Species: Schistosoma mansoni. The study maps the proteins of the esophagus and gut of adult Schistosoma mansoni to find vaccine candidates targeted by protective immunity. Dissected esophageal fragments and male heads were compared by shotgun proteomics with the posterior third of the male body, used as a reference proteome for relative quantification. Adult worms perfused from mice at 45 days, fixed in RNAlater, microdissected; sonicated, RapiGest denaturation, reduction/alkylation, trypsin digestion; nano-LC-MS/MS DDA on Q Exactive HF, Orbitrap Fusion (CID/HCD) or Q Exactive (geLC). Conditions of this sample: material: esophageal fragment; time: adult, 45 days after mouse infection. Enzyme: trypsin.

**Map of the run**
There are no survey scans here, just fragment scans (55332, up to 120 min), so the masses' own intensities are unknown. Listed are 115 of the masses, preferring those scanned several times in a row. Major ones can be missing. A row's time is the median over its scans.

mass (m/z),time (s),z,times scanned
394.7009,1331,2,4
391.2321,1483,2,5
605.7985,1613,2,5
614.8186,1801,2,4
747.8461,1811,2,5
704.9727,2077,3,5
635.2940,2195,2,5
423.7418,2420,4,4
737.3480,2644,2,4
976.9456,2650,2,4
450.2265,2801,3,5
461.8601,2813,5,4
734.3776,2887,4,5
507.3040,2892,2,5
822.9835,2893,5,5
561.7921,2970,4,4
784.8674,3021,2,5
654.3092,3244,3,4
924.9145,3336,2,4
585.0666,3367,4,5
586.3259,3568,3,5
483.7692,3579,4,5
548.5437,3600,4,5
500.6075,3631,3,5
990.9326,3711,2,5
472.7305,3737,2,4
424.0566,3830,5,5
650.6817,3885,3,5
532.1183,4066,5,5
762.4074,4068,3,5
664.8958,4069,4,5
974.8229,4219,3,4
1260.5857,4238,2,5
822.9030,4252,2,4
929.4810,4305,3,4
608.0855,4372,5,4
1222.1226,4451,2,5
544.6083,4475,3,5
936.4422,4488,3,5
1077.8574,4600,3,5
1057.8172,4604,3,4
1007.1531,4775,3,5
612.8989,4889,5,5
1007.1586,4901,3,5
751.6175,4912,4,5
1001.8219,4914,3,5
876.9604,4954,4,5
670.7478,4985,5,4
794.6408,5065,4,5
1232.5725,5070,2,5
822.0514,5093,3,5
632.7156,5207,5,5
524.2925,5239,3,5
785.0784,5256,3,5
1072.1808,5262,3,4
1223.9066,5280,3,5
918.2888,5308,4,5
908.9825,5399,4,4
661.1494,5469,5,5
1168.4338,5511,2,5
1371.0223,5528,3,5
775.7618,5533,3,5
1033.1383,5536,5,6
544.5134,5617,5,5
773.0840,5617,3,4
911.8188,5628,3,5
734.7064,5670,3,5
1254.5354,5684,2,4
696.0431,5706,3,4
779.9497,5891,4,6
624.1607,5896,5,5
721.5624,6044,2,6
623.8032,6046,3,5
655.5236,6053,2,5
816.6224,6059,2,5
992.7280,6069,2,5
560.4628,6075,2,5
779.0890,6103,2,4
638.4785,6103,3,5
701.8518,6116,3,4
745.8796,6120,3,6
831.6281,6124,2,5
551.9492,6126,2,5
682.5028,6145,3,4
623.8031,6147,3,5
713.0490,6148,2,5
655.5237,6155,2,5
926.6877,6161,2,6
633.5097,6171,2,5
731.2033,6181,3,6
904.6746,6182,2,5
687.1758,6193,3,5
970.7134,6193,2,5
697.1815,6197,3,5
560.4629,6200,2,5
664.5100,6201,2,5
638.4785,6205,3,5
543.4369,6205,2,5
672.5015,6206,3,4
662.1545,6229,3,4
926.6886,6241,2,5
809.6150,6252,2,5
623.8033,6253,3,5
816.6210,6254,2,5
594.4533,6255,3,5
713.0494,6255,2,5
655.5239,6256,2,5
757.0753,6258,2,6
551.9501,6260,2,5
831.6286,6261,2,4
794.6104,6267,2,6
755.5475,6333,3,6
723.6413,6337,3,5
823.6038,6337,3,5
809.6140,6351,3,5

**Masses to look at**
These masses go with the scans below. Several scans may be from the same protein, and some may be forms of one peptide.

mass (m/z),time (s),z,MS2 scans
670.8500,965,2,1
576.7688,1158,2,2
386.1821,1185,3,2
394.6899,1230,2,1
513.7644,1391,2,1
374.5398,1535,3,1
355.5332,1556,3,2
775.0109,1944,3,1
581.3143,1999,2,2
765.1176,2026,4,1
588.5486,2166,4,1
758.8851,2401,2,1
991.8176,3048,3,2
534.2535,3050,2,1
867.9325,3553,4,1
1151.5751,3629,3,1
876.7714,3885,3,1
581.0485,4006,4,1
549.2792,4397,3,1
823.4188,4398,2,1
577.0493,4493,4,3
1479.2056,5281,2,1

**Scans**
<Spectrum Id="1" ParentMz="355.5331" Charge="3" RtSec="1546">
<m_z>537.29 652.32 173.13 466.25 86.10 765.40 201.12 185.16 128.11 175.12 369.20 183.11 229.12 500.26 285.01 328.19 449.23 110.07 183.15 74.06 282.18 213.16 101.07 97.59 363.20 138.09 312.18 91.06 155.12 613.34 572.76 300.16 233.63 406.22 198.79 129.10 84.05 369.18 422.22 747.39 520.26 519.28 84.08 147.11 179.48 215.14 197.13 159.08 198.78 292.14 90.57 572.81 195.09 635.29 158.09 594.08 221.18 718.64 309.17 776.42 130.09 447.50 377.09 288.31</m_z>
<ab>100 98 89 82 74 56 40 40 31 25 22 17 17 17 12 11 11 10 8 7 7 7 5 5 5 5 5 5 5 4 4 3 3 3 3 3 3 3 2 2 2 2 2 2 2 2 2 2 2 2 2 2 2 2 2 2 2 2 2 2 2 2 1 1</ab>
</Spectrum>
Labelled peaks: 74.06 = immonium T, 86.10 = immonium L/I, 110.07 = immonium H, 158.09 = y1-NH3, 173.13 = a2, 175.12 = y1, 183.11 = b2-H2O, 185.16 = VI-CO internal, 195.09 = GH internal, 201.12 = b2, 213.16 = VI internal, 229.12 = ID internal, 233.63 = y4(2+), 282.18 = b3-H2O, 292.14 = PGH internal, 300.16 = IDA internal, 312.18 = y2, 328.19 = VID internal, 369.20 = y3, 449.23 = y4-NH3, 466.25 = y4, 520.26 = y5-NH3, 537.29 = y5, 635.29 = y6-NH3, 652.32 = y6, 747.39 = y7-H2O, 765.40 = y7
Peptide matches:
  VTVIDAPGHR (near certain, 99%)
Protein: Elongation factor 1-alpha (G4VAD2)

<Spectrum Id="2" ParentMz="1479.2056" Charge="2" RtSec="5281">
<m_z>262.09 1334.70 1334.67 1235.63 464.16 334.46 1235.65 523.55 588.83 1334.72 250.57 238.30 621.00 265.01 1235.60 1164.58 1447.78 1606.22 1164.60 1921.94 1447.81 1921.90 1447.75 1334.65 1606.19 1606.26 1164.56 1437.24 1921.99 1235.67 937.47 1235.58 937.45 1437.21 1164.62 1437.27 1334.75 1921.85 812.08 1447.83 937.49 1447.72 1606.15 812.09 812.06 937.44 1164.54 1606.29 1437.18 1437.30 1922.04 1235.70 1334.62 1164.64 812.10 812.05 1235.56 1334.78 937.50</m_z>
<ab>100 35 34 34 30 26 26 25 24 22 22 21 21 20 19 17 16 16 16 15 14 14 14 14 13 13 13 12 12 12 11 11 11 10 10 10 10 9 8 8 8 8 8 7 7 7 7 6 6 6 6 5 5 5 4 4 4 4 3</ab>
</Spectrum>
Labelled peaks: 262.09 = b2, 937.47 = y9, 1164.60 = y12, 1235.63 = y13, 1334.70 = y14, 1447.78 = y15, 1921.90 = b19
Peptide matches:
  NM(ox)ITGTSQADC(cam)AMLIVAAGVGEFEAGISK (very likely, 85%)
Protein: Elongation factor 1-alpha (G4VAD2)

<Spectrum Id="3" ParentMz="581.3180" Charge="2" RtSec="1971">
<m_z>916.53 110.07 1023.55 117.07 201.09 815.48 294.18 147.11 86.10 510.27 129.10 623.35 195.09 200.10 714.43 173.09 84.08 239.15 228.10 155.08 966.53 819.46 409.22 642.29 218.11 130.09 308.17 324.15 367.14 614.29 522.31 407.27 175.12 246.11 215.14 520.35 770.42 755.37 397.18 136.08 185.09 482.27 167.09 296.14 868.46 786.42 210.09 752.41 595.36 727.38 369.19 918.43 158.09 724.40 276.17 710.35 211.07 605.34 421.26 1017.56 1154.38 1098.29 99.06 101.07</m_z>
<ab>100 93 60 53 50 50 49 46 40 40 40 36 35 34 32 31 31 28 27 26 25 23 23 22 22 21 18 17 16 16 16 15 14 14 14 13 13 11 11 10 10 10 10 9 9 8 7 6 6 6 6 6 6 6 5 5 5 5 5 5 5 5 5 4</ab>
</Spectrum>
Labelled peaks: 84.08 = immonium K-NH3, 86.10 = immonium L/I, 110.07 = immonium H, 117.07 = a1, 129.10 = y1-H2O, 130.09 = y1-NH3, 147.11 = y1, 167.09 = GH-CO internal, 195.09 = GH internal, 218.11 = a2, 228.10 = b2-H2O, 246.11 = b2, 276.17 = y2-H2O, 294.18 = y2, 296.14 = TGH internal, 308.17 = GHL internal, 369.19 = b7-H2O(2+), 397.18 = TTGH internal, 407.27 = y3, 409.22 = TGHL internal, 421.26 = GHLI internal, 520.35 = y4, 614.29 = a6, 642.29 = b6, 714.43 = y6, 727.38 = a7, 755.37 = b7, 815.48 = y7, 868.46 = b8, 916.53 = y8, 1017.56 = y9
Peptide matches:
  (cam)-STTTGHLIFK (very likely, 85%)
Protein: Elongation factor 1-alpha (G4VAD2)

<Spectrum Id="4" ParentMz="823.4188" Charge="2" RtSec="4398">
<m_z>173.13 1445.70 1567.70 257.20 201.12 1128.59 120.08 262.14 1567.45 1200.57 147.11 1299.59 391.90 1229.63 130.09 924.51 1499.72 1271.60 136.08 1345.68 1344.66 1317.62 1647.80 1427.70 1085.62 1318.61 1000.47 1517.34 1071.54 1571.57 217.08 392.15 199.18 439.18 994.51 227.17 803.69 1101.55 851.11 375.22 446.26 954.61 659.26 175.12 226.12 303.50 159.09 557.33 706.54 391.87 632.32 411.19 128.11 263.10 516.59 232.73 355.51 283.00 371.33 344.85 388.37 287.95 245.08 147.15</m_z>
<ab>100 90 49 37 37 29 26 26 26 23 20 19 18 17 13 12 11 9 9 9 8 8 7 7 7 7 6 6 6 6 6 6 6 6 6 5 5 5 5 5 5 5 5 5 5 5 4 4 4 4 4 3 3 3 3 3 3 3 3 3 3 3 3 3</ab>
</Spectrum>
Labelled peaks: 120.08 = immonium F, 130.09 = y1-NH3, 147.11 = y1, 173.13 = a2, 199.18 = LL-CO internal, 201.12 = b2, 217.08 = TD internal, 227.17 = LL internal, 262.14 = y2, 375.22 = y3, 446.26 = y4, 924.51 = y8, 1128.59 = y10, 1200.57 = b11, 1229.63 = y11, 1271.60 = b12, 1344.66 = y12, 1427.70 = y13-H2O, 1445.70 = y13, 1499.72 = b14
Peptide matches:
  TVTDTGFTLLEALDK + a sodium ion in place of a proton (+21.982 Da) (site open) (very likely, 90%)
Protein: Elongation factor 1-alpha (G4VAD2)

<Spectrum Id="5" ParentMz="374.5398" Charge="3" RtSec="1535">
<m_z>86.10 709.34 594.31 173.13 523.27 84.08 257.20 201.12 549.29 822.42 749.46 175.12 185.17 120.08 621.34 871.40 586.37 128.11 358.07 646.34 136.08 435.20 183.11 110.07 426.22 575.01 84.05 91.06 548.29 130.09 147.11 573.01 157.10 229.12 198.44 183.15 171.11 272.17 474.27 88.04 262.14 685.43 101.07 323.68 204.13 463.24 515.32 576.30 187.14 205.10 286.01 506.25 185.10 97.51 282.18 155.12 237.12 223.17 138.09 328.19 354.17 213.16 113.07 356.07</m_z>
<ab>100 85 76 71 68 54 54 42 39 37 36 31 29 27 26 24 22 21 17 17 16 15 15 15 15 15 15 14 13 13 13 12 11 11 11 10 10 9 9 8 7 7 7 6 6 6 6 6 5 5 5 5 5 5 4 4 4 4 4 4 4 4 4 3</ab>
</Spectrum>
Compared with scan 1, this peptide measures about 57.02 Da heavier. Shared peaks include that scan's b2 and y1. Shifted by that mass, divided by the ion's charge: that scan's y3 to 426.22, y4 to 523.27, y4(2+) to 262.14, y5 to 594.31, y6 to 709.34.
Labelled peaks: 86.10 = immonium L/I, 88.04 = immonium D, 110.07 = immonium H, 173.13 = a2, 175.12 = y1, 183.11 = b2-H2O, 185.10 = y2(2+), 185.17 = VI-CO internal, 201.12 = b2, 205.10 = y3-NH3(2+), 213.16 = VI internal, 229.12 = ID internal, 262.14 = y4(2+), 282.18 = b3-H2O, 328.19 = VID internal, 426.22 = y3, 506.25 = y4-NH3, 523.27 = y4, 594.31 = y5, 709.34 = y6, 822.42 = y7
Peptide matches:
  VTVIDAPGH(cam)R (very likely, 90%)
Protein: Elongation factor 1-alpha (G4VAD2)

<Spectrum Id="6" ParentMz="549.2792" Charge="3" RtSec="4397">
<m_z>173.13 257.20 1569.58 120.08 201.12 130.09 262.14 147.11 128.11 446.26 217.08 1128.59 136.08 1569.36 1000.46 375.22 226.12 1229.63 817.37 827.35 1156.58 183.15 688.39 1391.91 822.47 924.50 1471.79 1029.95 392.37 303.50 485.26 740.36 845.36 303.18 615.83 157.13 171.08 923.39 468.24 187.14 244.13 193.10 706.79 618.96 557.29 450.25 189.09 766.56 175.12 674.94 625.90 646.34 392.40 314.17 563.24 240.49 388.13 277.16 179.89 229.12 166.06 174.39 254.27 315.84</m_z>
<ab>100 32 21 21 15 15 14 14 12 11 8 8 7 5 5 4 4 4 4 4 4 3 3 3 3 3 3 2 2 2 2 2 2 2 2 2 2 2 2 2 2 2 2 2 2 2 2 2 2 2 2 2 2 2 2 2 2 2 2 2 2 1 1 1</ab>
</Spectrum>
Same neutral mass and time as scan 4, whose b2, y2, y3, y4, y8, y10 and y11 recur. So this is probably the same peptide, though this scan can't settle it alone.
Labelled peaks: no ion series assigned
Peptide matches: no peptide assigned

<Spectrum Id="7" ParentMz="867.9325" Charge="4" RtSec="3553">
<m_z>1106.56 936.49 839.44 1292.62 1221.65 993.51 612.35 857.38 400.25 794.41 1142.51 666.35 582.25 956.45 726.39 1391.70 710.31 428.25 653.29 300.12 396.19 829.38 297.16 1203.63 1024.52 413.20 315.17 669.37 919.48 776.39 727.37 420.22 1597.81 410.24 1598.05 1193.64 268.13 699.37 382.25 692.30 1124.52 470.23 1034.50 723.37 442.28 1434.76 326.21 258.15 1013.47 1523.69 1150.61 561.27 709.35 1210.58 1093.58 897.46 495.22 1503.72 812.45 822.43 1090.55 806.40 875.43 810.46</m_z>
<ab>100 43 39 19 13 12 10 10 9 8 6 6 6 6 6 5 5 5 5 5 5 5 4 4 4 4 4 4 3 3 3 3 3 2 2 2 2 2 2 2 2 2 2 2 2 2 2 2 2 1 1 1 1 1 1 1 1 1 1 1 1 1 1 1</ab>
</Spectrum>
Labelled peaks: 258.15 = b3, 268.13 = P(ox)GP internal, 297.16 = b4-H2O, 300.12 = P(ox)GE internal, 315.17 = b4, 396.19 = P(ox)GPQ internal, 400.25 = a5, 410.24 = b5-H2O, 413.20 = LP(ox)GE internal, 420.22 = y9(2+), 428.25 = b5, 442.28 = y4, 470.23 = P(ox)GEIG internal, 495.22 = P(ox)GPP(ox)GG internal, 582.25 = P(ox)GPQGE internal, 612.35 = y6, 669.37 = y7, 709.35 = b8-H2O, 726.39 = y8, 822.43 = b9-H2O, 839.44 = y9, 897.46 = b10, 936.49 = y10, 993.51 = y11, 1093.58 = b12, 1106.56 = y12, 1150.61 = b13, 1203.63 = b14-H2O, 1221.65 = b14, 1292.62 = y14
Peptide matches:
  GLSGLP(ox)GEIGPVGAP(ox)GPQGEAGFVGEP(ox)GPP(ox)GGP(ox)GPIGR (long shot, 35%)
Protein: Putative collagen alpha-1(V) chain (A0A5K4FDX2), if the peptide is right

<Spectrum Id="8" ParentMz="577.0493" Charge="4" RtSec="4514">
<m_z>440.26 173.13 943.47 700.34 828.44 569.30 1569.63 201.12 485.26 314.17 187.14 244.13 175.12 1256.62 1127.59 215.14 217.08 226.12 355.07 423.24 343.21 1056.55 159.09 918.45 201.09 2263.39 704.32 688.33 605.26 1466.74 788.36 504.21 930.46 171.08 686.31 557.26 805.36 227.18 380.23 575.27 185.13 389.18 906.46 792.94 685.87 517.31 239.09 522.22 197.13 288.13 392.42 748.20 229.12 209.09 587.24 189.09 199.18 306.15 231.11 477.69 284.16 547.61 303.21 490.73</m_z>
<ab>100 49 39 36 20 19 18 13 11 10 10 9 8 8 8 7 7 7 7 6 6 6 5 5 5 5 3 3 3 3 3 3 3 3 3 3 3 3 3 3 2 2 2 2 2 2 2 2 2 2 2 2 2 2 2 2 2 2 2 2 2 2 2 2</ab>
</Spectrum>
Labelled peaks: 173.13 = a2, 175.12 = y1, 185.13 = AL internal, 187.14 = TL-CO internal, 189.09 = TD-CO internal, 197.13 = TL-H2O internal, 199.18 = LL-CO internal, 201.09 = EA internal, 201.12 = b2, 215.14 = TL internal, 217.08 = TD internal, 227.18 = LL internal, 229.12 = LD internal, 244.13 = DK internal, 284.16 = b3-H2O, 288.13 = TGF-H2O internal, 306.15 = TGF internal, 314.17 = LEA internal, 343.21 = y3, 389.18 = KME internal, 423.24 = y4-NH3, 440.26 = y4, 504.21 = DKME internal, 557.26 = b6-H2O, 569.30 = y5, 575.27 = b6, 700.34 = y6, 704.32 = b7-H2O, 805.36 = b8-H2O, 828.44 = y7, 918.45 = b9-H2O, 943.47 = y8, 1056.55 = y9, 1127.59 = y10, 1256.62 = y11
Peptide matches:
  TVTDTGFTLLEALDKMEPPAR (near certain, 99%)
Protein: Elongation factor 1-alpha (G4VAD2)

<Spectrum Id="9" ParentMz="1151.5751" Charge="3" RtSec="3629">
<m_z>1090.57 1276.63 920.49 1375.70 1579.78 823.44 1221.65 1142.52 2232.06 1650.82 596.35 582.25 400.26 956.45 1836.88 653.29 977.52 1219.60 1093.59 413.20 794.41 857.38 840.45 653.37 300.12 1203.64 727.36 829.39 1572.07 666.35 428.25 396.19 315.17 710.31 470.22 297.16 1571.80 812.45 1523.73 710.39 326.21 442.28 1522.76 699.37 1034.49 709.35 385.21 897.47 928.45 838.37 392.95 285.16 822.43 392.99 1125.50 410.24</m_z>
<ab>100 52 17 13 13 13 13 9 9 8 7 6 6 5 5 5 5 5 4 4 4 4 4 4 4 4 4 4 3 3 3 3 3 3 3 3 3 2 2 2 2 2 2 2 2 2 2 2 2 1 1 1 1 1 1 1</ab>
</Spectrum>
Labelled peaks: 297.16 = b4-H2O, 300.12 = P(ox)GE internal, 315.17 = b4, 396.19 = P(ox)GPQ internal, 400.26 = a5, 410.24 = b5-H2O, 413.20 = LP(ox)GE internal, 428.25 = b5, 442.28 = y4, 470.22 = P(ox)GEIG internal, 582.25 = P(ox)GPQGE internal, 596.35 = y6, 653.37 = y7, 699.37 = a8, 709.35 = b8-H2O, 710.39 = y8, 727.36 = b8, 812.45 = a9, 822.43 = b9-H2O, 823.44 = y9, 840.45 = b9, 897.47 = b10, 920.49 = y10, 977.52 = y11, 1090.57 = y12, 1093.59 = b12, 1203.64 = b14-H2O, 1219.60 = y13, 1221.65 = b14, 1276.63 = y14, 1375.70 = y15, 1522.76 = y16, 1579.78 = y17, 1650.82 = y18, 1836.88 = y20, 2232.06 = y24
Peptide matches:
  GLSGLP(ox)GEIGPVGAP(ox)GPQGEAGFVGEP(ox)GPP(ox)GGPGPIGR (likely, 70%)
Protein: Putative collagen alpha-1(V) chain (A0A5K4FDX2), if the peptide is right

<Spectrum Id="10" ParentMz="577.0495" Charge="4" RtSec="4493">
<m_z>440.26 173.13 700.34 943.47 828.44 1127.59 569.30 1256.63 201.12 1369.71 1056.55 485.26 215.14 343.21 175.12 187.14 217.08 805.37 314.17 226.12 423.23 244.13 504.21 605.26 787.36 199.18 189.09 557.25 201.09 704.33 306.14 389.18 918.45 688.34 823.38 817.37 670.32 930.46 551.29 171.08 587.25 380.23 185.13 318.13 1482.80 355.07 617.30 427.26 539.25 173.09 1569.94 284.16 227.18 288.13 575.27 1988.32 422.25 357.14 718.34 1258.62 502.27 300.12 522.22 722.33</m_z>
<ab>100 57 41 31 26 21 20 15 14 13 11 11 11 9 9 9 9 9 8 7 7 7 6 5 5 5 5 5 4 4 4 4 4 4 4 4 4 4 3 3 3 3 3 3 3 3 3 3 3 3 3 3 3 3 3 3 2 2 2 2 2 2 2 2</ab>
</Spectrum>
Same precursor as scan 8 and at about the same time. Recurring here: scan 8's y4, y5, y6, y7, y8, y9, y10 and y11.
Labelled peaks: 173.09 = EA-CO internal, 173.13 = a2, 175.12 = y1, 185.13 = AL internal, 187.14 = TL-CO internal, 189.09 = TD-CO internal, 199.18 = LL-CO internal, 201.09 = EA internal, 201.12 = b2, 215.14 = TL internal, 217.08 = TD internal, 227.18 = LL internal, 244.13 = DK internal, 284.16 = b3-H2O, 288.13 = TGF-H2O internal, 300.12 = TDT-H2O internal, 306.14 = TGF internal, 314.17 = LEA internal, 318.13 = TDT internal, 343.21 = y3, 389.18 = KME internal, 422.25 = y4-H2O, 423.23 = y4-NH3, 427.26 = LLEA internal, 440.26 = y4, 504.21 = DKME internal, 551.29 = y5-H2O, 557.25 = b6-H2O, 569.30 = y5, 575.27 = b6, 700.34 = y6, 704.33 = b7-H2O, 722.33 = b7, 805.37 = b8-H2O, 823.38 = b8, 828.44 = y7, 918.45 = b9-H2O, 943.47 = y8, 1056.55 = y9, 1127.59 = y10, 1256.63 = y11, 1369.71 = y12, 1482.80 = y13
Peptide matches:
  TVTDTGFTLLEALDKMEPPAR (near certain, 99%)
Protein: Elongation factor 1-alpha (G4VAD2)

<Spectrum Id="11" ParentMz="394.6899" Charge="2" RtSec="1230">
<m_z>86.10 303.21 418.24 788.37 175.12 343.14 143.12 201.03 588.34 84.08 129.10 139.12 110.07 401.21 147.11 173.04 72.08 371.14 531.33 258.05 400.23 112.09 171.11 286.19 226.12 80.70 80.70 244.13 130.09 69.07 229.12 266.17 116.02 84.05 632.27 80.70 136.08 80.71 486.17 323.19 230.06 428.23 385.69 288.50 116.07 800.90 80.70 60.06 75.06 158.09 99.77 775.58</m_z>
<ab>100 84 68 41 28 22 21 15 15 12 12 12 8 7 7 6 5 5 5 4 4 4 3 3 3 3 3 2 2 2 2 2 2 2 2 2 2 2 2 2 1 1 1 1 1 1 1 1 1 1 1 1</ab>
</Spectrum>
Labelled peaks: 84.08 = immonium K-NH3, 86.10 = immonium L/I, 112.09 = immonium R-NH3, 116.02 = a1, 143.12 = GI-CO internal, 158.09 = y1-NH3, 171.11 = GI internal, 173.04 = a2, 175.12 = y1, 201.03 = b2, 229.12 = ID internal, 230.06 = a3, 244.13 = DK internal, 258.05 = b3, 266.17 = y4(2+), 286.19 = y2-NH3, 303.21 = y2, 323.19 = y6(2+), 343.14 = a4, 371.14 = b4, 385.69 = parent-H2O(2+), 400.23 = y3-H2O, 401.21 = y3-NH3, 418.24 = y3, 486.17 = b5, 531.33 = y4, 588.34 = y5, 788.37 = parent
Peptide matches:
  C(pyrocam)GGIDKR (very likely, 90%)
Protein: Elongation factor 1-alpha (G4VAD2)

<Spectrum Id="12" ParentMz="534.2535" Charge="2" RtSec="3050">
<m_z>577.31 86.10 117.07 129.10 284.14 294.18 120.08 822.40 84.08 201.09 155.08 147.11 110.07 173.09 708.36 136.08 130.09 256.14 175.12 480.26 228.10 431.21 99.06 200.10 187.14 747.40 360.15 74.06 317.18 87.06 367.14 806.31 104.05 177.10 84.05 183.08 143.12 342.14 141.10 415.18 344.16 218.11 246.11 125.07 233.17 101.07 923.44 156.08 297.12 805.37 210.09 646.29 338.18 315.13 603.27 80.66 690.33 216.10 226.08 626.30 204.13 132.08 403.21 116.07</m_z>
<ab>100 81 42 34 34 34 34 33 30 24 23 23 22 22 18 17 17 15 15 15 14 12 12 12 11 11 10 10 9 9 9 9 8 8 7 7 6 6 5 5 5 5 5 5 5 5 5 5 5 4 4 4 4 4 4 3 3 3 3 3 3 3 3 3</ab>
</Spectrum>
Labelled peaks: 74.06 = immonium T, 84.08 = immonium K-NH3, 87.06 = immonium N, 104.05 = immonium M, 117.07 = a1, 120.08 = immonium F, 129.10 = y1-H2O, 130.09 = y1-NH3, 147.11 = y1, 216.10 = TN internal, 218.11 = a2, 228.10 = b2-H2O, 246.11 = b2, 256.14 = PW-CO internal, 284.14 = PW internal, 294.18 = y2, 342.14 = b3-H2O, 360.15 = b3, 415.18 = MPW internal, 431.21 = PWF internal, 480.26 = y3, 577.31 = y4, 708.36 = y5, 805.37 = y6-NH3, 822.40 = y6, 923.44 = y7
Peptide matches:
  (cam)-STNMPWFK (very likely, 85%)
Protein: Elongation factor 1-alpha (G4VAD2)

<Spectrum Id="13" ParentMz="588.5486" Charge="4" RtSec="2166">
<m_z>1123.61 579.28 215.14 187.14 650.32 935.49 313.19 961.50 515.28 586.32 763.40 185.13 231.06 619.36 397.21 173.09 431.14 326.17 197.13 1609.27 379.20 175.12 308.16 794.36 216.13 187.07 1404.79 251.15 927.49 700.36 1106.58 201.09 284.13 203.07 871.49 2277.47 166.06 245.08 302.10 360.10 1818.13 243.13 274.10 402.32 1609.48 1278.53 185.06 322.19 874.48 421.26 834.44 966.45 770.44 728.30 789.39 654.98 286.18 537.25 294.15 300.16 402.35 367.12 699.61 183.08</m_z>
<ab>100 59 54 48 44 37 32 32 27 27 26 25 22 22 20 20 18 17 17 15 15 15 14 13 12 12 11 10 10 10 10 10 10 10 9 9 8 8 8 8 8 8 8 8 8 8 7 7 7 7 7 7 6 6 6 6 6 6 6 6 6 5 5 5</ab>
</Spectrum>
Labelled peaks: 185.13 = b2, 300.16 = b3, 927.49 = y8, 1106.58 = y10-NH3, 1123.61 = y10
Peptide matches:
  LADDEADSVPSKPVSHTDINLK (toss-up, 60%)
Protein: PSP domain-containing protein (A0A5K4FAS4), if the peptide is right
Further peaks fit a co-eluting peptide: EITALAPSTM(ox)K [z=2] - 243.13 = b2, 294.15 = y2, 579.28 = y5, 650.32 = y6, 763.40 = y7, 834.44 = y8, 935.49 = y9

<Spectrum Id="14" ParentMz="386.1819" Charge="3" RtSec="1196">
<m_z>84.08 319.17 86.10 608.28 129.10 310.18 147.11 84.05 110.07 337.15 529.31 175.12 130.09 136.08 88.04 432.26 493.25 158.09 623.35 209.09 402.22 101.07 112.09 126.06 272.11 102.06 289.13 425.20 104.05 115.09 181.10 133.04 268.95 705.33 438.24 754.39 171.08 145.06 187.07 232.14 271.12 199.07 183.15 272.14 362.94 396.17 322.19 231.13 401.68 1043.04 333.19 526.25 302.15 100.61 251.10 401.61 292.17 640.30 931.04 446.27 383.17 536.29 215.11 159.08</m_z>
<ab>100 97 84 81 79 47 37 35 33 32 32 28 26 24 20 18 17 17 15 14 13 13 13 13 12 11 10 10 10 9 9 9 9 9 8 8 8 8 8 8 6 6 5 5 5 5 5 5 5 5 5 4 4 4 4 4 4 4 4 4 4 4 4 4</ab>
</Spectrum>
Labelled peaks: 84.05 = immonium E-H2O, 84.08 = immonium K-NH3, 102.06 = a1, 104.05 = immonium M, 129.10 = y1-H2O, 130.09 = y1-NH3, 147.11 = y1, 199.07 = b2-H2O, 438.24 = y4, 623.35 = y6, 754.39 = y7
Peptide matches:
  ESGEMGKGSFK (very likely, 90%)
Protein: Elongation factor 1-alpha (G4VAD2)
Further peaks fit a co-eluting peptide: C(cam)KIDGGTDYK [z=3] - 289.13 = b2, 310.18 = y2, 402.22 = b3, 425.20 = y3, 526.25 = y4, 640.30 = y6

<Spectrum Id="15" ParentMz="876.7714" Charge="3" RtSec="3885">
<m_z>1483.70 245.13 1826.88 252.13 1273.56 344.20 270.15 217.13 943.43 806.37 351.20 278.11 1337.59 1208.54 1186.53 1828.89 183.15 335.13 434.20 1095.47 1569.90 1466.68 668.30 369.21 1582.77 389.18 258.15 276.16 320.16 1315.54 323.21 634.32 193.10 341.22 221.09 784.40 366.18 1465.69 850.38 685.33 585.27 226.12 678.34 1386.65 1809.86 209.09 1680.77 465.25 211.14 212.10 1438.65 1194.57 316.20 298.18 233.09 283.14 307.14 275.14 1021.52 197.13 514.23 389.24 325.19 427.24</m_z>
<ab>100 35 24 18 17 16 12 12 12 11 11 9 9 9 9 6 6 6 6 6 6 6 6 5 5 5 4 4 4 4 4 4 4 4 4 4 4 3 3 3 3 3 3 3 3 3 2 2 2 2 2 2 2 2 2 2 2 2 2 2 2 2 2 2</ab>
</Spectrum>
Labelled peaks: 183.15 = PI-CO internal, 193.10 = GY-CO internal, 197.13 = VP internal, 211.14 = PI internal, 212.10 = NP internal, 217.13 = PF-CO internal, 221.09 = GY internal, 245.13 = PF internal, 252.13 = PAT-H2O internal, 258.15 = y2-H2O, 270.15 = PAT internal, 276.16 = y2, 278.11 = YN internal, 283.14 = NPA internal, 298.18 = TVP internal, 320.16 = b3, 335.13 = GYN internal, 344.20 = VPF internal, 366.18 = y6-H2O(2+), 369.21 = PATV internal, 389.24 = y3, 434.20 = b4, 514.23 = b5-NH3, 585.27 = b6-NH3, 634.32 = y5, 678.34 = PISGWH internal, 685.33 = b7-H2O, 784.40 = b8-H2O, 806.37 = y7, 943.43 = y8, 1186.53 = y10, 1273.56 = y11, 1386.65 = y12, 1465.69 = y13-H2O, 1466.68 = y13-NH3, 1483.70 = y13, 1582.77 = y14, 1809.86 = y16-NH3, 1826.88 = y16
Peptide matches:
  VGYNPATVPFVPISGWHGDNMIEK (near certain, 99%)
Protein: Elongation factor 1-alpha (G4VAD2)

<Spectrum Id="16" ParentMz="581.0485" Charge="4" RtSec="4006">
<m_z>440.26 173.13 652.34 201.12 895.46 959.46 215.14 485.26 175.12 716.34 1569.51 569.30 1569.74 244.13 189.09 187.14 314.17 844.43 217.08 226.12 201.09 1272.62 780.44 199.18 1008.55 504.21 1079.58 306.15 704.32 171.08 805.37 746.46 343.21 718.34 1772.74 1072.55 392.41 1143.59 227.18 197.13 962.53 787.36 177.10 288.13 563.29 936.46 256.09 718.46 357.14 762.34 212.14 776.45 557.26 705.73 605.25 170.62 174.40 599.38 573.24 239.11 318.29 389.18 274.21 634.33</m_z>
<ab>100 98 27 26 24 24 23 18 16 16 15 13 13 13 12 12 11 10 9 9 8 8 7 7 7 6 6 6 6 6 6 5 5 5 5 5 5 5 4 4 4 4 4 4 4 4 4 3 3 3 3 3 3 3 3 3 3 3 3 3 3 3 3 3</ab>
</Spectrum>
Compared with scan 10, the neutral mass is about 16.00 Da heavier. Shared peaks include scan 10's b2, y1, y3, y4 and y5. Shifted by that mass: that scan's y6 to 716.34, y7 to 844.43, y8 to 959.46, y9 to 1072.55, y10 to 1143.59.
Labelled peaks: 173.13 = a2, 175.12 = y1, 187.14 = TL-CO internal, 189.09 = TD-CO internal, 197.13 = TL-H2O internal, 199.18 = LL-CO internal, 201.09 = EA internal, 201.12 = b2, 215.14 = TL internal, 217.08 = TD internal, 227.18 = LL internal, 244.13 = DK internal, 288.13 = TGF-H2O internal, 306.15 = TGF internal, 314.17 = LEA internal, 343.21 = y3, 440.26 = y4, 557.26 = b6-H2O, 563.29 = y10-H2O(2+), 569.30 = y5, 652.34 = y6-CH4SO, 704.32 = b7-H2O, 716.34 = y6, 780.44 = y7-CH4SO, 805.37 = b8-H2O, 844.43 = y7, 895.46 = y8-CH4SO, 936.46 = b9, 959.46 = y8, 1008.55 = y9-CH4SO, 1072.55 = y9, 1079.58 = y10-CH4SO, 1143.59 = y10, 1272.62 = y11
Peptide matches:
  TVTDTGFTLLEALDKM(ox)EPPAR (near certain, 99%)
Protein: Elongation factor 1-alpha (G4VAD2)

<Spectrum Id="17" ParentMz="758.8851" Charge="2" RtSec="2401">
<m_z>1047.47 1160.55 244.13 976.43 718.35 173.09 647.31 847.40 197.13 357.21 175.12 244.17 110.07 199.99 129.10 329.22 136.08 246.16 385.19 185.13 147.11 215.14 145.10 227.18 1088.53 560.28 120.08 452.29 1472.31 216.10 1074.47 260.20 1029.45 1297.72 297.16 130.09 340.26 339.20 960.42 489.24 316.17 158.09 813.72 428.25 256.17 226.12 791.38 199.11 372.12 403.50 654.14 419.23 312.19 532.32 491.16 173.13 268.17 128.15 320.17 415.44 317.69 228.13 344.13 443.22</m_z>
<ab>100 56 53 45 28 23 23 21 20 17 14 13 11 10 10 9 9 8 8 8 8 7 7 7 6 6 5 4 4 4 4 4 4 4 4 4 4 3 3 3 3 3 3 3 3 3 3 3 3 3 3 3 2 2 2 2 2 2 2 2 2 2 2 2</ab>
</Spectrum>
Labelled peaks: 145.10 = a2, 158.09 = y1-NH3, 173.09 = b2, 175.12 = y1, 185.13 = AL internal, 226.12 = b3-H2O, 227.18 = LL internal, 244.13 = b3, 246.16 = y2, 256.17 = AAL internal, 329.22 = a4, 339.20 = b4-H2O, 357.21 = b4, 452.29 = b5-H2O, 489.24 = y4, 560.28 = y5, 647.31 = y6, 718.35 = y7, 847.40 = y8, 976.43 = y9, 1029.45 = y10-H2O, 1047.47 = y10, 1160.55 = y11
Peptide matches:
  TAALLAEEASANEAR (near certain, 99%)
Protein: PSP domain-containing protein (A0A5K4FAS4)

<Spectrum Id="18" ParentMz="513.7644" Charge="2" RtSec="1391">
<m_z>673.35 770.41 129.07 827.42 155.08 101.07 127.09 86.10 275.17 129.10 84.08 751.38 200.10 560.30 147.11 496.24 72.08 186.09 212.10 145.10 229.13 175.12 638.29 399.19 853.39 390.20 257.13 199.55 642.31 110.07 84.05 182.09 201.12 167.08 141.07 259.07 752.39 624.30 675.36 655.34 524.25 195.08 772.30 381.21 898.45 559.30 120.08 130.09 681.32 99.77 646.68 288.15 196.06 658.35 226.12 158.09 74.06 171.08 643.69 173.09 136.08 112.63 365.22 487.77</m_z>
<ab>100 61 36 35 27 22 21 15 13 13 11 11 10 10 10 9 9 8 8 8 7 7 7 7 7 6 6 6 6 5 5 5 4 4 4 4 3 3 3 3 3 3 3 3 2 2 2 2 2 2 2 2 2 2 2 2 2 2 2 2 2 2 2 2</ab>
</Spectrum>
Labelled peaks: 84.08 = immonium K-NH3, 86.10 = immonium L/I, 101.07 = a2, 127.09 = GP-CO internal, 129.07 = b2, 129.10 = y1-H2O, 130.09 = y1-NH3, 147.11 = y1, 155.08 = GP internal, 171.08 = P(ox)G internal, 182.09 = b3-H2O, 200.10 = b3, 201.12 = y2-NH3, 226.12 = AGP internal, 229.13 = a4, 257.13 = b4, 275.17 = y3, 381.21 = PP(ox)GI internal, 390.20 = y4, 399.19 = P(ox)GID internal, 496.24 = PP(ox)GID internal, 524.25 = b7, 560.30 = y6, 655.34 = y7-H2O, 673.35 = y7, 752.39 = y8-H2O, 770.41 = y8, 827.42 = y9
Peptide matches:
  GAAGPP(ox)GIDGAK (very likely, 90%)
Protein: Putative collagen alpha-1(V) chain (A0A5K4FDX2)

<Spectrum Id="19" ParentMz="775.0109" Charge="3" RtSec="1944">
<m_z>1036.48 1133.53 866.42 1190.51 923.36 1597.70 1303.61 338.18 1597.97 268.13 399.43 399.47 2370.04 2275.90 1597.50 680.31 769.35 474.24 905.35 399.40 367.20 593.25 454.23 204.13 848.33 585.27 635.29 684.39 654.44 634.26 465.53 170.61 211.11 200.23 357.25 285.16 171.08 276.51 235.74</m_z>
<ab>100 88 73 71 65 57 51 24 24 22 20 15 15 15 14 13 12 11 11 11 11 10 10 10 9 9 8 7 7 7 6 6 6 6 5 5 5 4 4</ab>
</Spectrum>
Labelled peaks: 171.08 = P(ox)G internal, 204.13 = y2, 211.11 = PP(ox) internal, 268.13 = b3, 367.20 = y3, 454.23 = y4, 585.27 = y5, 593.25 = b6, 848.33 = b9-H2O, 866.42 = y8, 905.35 = b10-H2O, 1036.48 = y10, 1133.53 = y11, 1190.51 = b13, 1303.61 = y13
Peptide matches:
  GPP(ox)GHMGSEGPP(ox)GPP(ox)GPP(ox)AMSYGK (toss-up, 40%)
  GP(ox)PGHMGSEGPP(ox)GPP(ox)GPP(ox)AMSYGK (long shot, 20%)
  GP(ox)PGHMGSEGPP(ox)GPP(ox)GPPAM(ox)SYGK (long shot, 5%)
Protein: Putative collagen alpha-1(V) chain (A0A5K4FDX2), if the peptide is right

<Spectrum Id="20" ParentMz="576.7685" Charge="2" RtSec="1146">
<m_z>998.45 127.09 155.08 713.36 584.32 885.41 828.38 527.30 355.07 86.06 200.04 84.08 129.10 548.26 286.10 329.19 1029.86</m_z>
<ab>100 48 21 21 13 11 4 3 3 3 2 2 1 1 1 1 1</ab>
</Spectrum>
Labelled peaks: 127.09 = a2, 155.08 = b2, 286.10 = P(ox)GD internal, 329.19 = y3, 527.30 = y5, 548.26 = y11(2+), 584.32 = y6, 713.36 = y7, 828.38 = y8, 885.41 = y9, 998.45 = y10
Peptide matches:
  GPP(ox)GDEGPTGPR (very likely, 90%)
Protein: Putative collagen alpha-1(V) chain (A0A5K4FDX2)

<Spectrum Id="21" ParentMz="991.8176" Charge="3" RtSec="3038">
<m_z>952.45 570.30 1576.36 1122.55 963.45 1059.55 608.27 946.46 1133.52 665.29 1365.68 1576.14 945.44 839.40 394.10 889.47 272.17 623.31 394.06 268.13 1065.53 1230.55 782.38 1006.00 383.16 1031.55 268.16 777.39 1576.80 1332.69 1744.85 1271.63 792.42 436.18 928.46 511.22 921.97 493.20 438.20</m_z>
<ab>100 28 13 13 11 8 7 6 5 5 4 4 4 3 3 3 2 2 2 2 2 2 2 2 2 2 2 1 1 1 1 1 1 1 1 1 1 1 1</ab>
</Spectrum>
Labelled peaks: 268.13 = GPP(ox) internal, 268.16 = GPL internal, 272.17 = y2, 383.16 = P(ox)GPD internal, 438.20 = P(ox)GP(ox)PG internal, 511.22 = P(ox)GPGGE internal, 570.30 = y6, 623.31 = b7, 777.39 = b9, 782.38 = y8, 839.40 = y9, 945.44 = b11-H2O, 952.45 = y10, 963.45 = b11, 1006.00 = y22(2+), 1065.53 = y11, 1122.55 = y12, 1133.52 = b13, 1332.69 = y14
Peptide matches:
  GLQGPP(ox)GPGGEP(ox)GP(ox)PGPSGPLGIP(ox)GPDGPSGPR (long shot, 15%)
  GLQGP(ox)PGPGGEP(ox)GPP(ox)GPSGPLGIP(ox)GPDGPSGPR (long shot, 15%)
Protein: Putative collagen alpha-1(V) chain (A0A5K4FDX2), if the peptide is right

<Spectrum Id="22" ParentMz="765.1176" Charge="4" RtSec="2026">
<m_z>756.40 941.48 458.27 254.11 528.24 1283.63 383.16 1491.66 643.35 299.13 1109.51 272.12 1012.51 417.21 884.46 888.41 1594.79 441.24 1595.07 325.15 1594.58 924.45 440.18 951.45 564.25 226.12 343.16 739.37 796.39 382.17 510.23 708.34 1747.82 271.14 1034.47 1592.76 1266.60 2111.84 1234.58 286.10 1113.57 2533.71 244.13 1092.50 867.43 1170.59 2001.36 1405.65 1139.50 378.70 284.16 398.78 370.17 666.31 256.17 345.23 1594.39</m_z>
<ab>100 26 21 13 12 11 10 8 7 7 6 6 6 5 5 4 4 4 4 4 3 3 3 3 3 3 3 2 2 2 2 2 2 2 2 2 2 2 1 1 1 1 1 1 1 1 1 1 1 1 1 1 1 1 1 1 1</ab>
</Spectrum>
Labelled peaks: 226.12 = PQ internal, 254.11 = P(ox)GT-H2O internal, 272.12 = P(ox)GT internal, 284.16 = P(ox)GL internal, 286.10 = P(ox)GD internal, 299.13 = GQP(ox) internal, 325.15 = GPP(ox)G internal, 343.16 = P(ox)GTA internal, 345.23 = y3, 370.17 = b4, 378.70 = y7(2+), 383.16 = PP(ox)GD internal, 441.24 = y4-NH3, 458.27 = y4, 528.24 = P(ox)GTAGQ internal, 564.25 = b6, 643.35 = y6, 739.37 = y7-NH3, 756.40 = y7, 867.43 = y8-NH3, 884.46 = y8, 924.45 = y9-NH3, 941.48 = y9, 951.45 = b9, 1012.51 = y10, 1034.47 = b10-H2O, 1092.50 = b11-NH3, 1109.51 = b11, 1113.57 = y11, 1170.59 = y12, 1266.60 = y13-NH3, 1283.63 = y13, 1491.66 = b15
Peptide matches:
  SGPQGHKGW(ox)TGPP(ox)GDP(ox)GLP(ox)GTAGQP(ox)GQP(ox)GLR (long shot, 15%)
  SGP(ox)QGHKGWTGPP(ox)GDP(ox)GLP(ox)GTAGQP(ox)GQP(ox)GLR (long shot, 10%)
Protein: Putative collagen alpha-1(V) chain (A0A5K4FDX2), if the peptide is right

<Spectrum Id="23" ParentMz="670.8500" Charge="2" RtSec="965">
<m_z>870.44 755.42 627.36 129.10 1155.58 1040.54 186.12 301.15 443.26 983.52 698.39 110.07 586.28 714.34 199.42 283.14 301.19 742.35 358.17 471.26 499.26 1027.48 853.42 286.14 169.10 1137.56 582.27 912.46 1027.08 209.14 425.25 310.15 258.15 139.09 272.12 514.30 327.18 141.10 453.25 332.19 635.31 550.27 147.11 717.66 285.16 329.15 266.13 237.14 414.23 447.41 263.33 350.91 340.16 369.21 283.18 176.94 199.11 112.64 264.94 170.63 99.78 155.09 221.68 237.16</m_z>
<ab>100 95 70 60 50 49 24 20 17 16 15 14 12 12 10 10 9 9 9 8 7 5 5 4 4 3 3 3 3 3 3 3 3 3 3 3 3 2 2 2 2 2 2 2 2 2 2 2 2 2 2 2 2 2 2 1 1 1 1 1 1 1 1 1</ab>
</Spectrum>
Labelled peaks: 129.10 = y1-H2O, 147.11 = y1, 169.10 = b2-NH3, 186.12 = b2, 283.14 = b3-H2O, 283.18 = y3-H2O, 286.14 = DGI internal, 301.15 = b3, 301.19 = y3, 327.18 = P(ox)GR internal, 340.16 = b4-H2O, 358.17 = b4, 414.23 = KDGI internal, 443.26 = a5, 453.25 = b5-H2O, 471.26 = b5, 514.30 = y5, 586.28 = b6, 627.36 = y6, 698.39 = y7, 714.34 = b8, 755.42 = y8, 853.42 = y9-NH3, 870.44 = y9, 983.52 = y10, 1040.54 = y11, 1137.56 = b12, 1155.58 = y12
Peptide matches:
  GKDGIDGAP(ox)GRPGK (very likely, 90%)
Protein: Putative collagen alpha-1(V) chain (A0A5K4FDX2)

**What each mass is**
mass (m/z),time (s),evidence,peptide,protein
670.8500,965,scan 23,GKDGIDGAP(ox)GRPGK,Putative collagen alpha-1(V) chain (A0A5K4FDX2)
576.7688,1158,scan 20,GPP(ox)GDEGPTGPR,Putative collagen alpha-1(V) chain (A0A5K4FDX2)
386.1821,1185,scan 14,ESGEMGKGSFK,Elongation factor 1-alpha (G4VAD2)
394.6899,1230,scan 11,C(pyrocam)GGIDKR,Elongation factor 1-alpha (G4VAD2)
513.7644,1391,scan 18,GAAGPP(ox)GIDGAK,Putative collagen alpha-1(V) chain (A0A5K4FDX2)
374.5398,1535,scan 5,VTVIDAPGH(cam)R,Elongation factor 1-alpha (G4VAD2)
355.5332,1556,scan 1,VTVIDAPGHR,Elongation factor 1-alpha (G4VAD2)
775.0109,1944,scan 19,GPP(ox)GHMGSEGPP(ox)GPP(ox)GPP(ox)AMSYGK (only a guess),"Putative collagen alpha-1(V) chain (A0A5K4FDX2), if the peptide is right"
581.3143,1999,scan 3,(cam)-STTTGHLIFK,Elongation factor 1-alpha (G4VAD2)
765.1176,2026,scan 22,SGPQGHKGW(ox)TGPP(ox)GDP(ox)GLP(ox)GTAGQP(ox)GQP(ox)GLR (only a guess),"Putative collagen alpha-1(V) chain (A0A5K4FDX2), if the peptide is right"
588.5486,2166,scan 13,LADDEADSVPSKPVSHTDINLK (uncertain),"PSP domain-containing protein (A0A5K4FAS4), if the peptide is right"
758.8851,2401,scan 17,TAALLAEEASANEAR,PSP domain-containing protein (A0A5K4FAS4)
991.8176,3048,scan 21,GLQGPP(ox)GPGGEP(ox)GP(ox)PGPSGPLGIP(ox)GPDGPSGPR (only a guess),"Putative collagen alpha-1(V) chain (A0A5K4FDX2), if the peptide is right"
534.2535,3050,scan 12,(cam)-STNMPWFK,Elongation factor 1-alpha (G4VAD2)
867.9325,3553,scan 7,GLSGLP(ox)GEIGPVGAP(ox)GPQGEAGFVGEP(ox)GPP(ox)GGP(ox)GPIGR (only a guess),"Putative collagen alpha-1(V) chain (A0A5K4FDX2), if the peptide is right"
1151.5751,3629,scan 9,GLSGLP(ox)GEIGPVGAP(ox)GPQGEAGFVGEP(ox)GPP(ox)GGPGPIGR (uncertain),"Putative collagen alpha-1(V) chain (A0A5K4FDX2), if the peptide is right"
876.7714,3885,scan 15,VGYNPATVPFVPISGWHGDNMIEK,Elongation factor 1-alpha (G4VAD2)
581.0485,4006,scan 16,TVTDTGFTLLEALDKM(ox)EPPAR,Elongation factor 1-alpha (G4VAD2)
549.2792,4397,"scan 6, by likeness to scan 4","TVTDTGFTLLEALDK and a sodium ion in place of a proton (+21.982 Da), position not fixed by the fragments",Elongation factor 1-alpha (G4VAD2)
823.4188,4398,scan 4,"TVTDTGFTLLEALDK plus a sodium ion in place of a proton (+21.982 Da), site not determined",Elongation factor 1-alpha (G4VAD2)
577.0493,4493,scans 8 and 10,TVTDTGFTLLEALDKMEPPAR,Elongation factor 1-alpha (G4VAD2)
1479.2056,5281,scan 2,NM(ox)ITGTSQADC(cam)AMLIVAAGVGEFEAGISK,Elongation factor 1-alpha (G4VAD2)

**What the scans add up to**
- Scans 1, 2, 3, 4, 5, 8, 10, 11, 12, 14, 15 and 16: 9 peptides of Elongation factor 1-alpha (G4VAD2). These scans cover residues 21-37, 45-55, 87-96, 101-129, 181-212 and 224-244 of its 465 residues.
- Scans 18, 20 and 23: 3 peptides of Putative collagen alpha-1(V) chain (A0A5K4FDX2). These scans cover residues 745-758 and 826-849 of its 1329 residues. Scans 7, 9, 19, 21 and 22 may belong here too.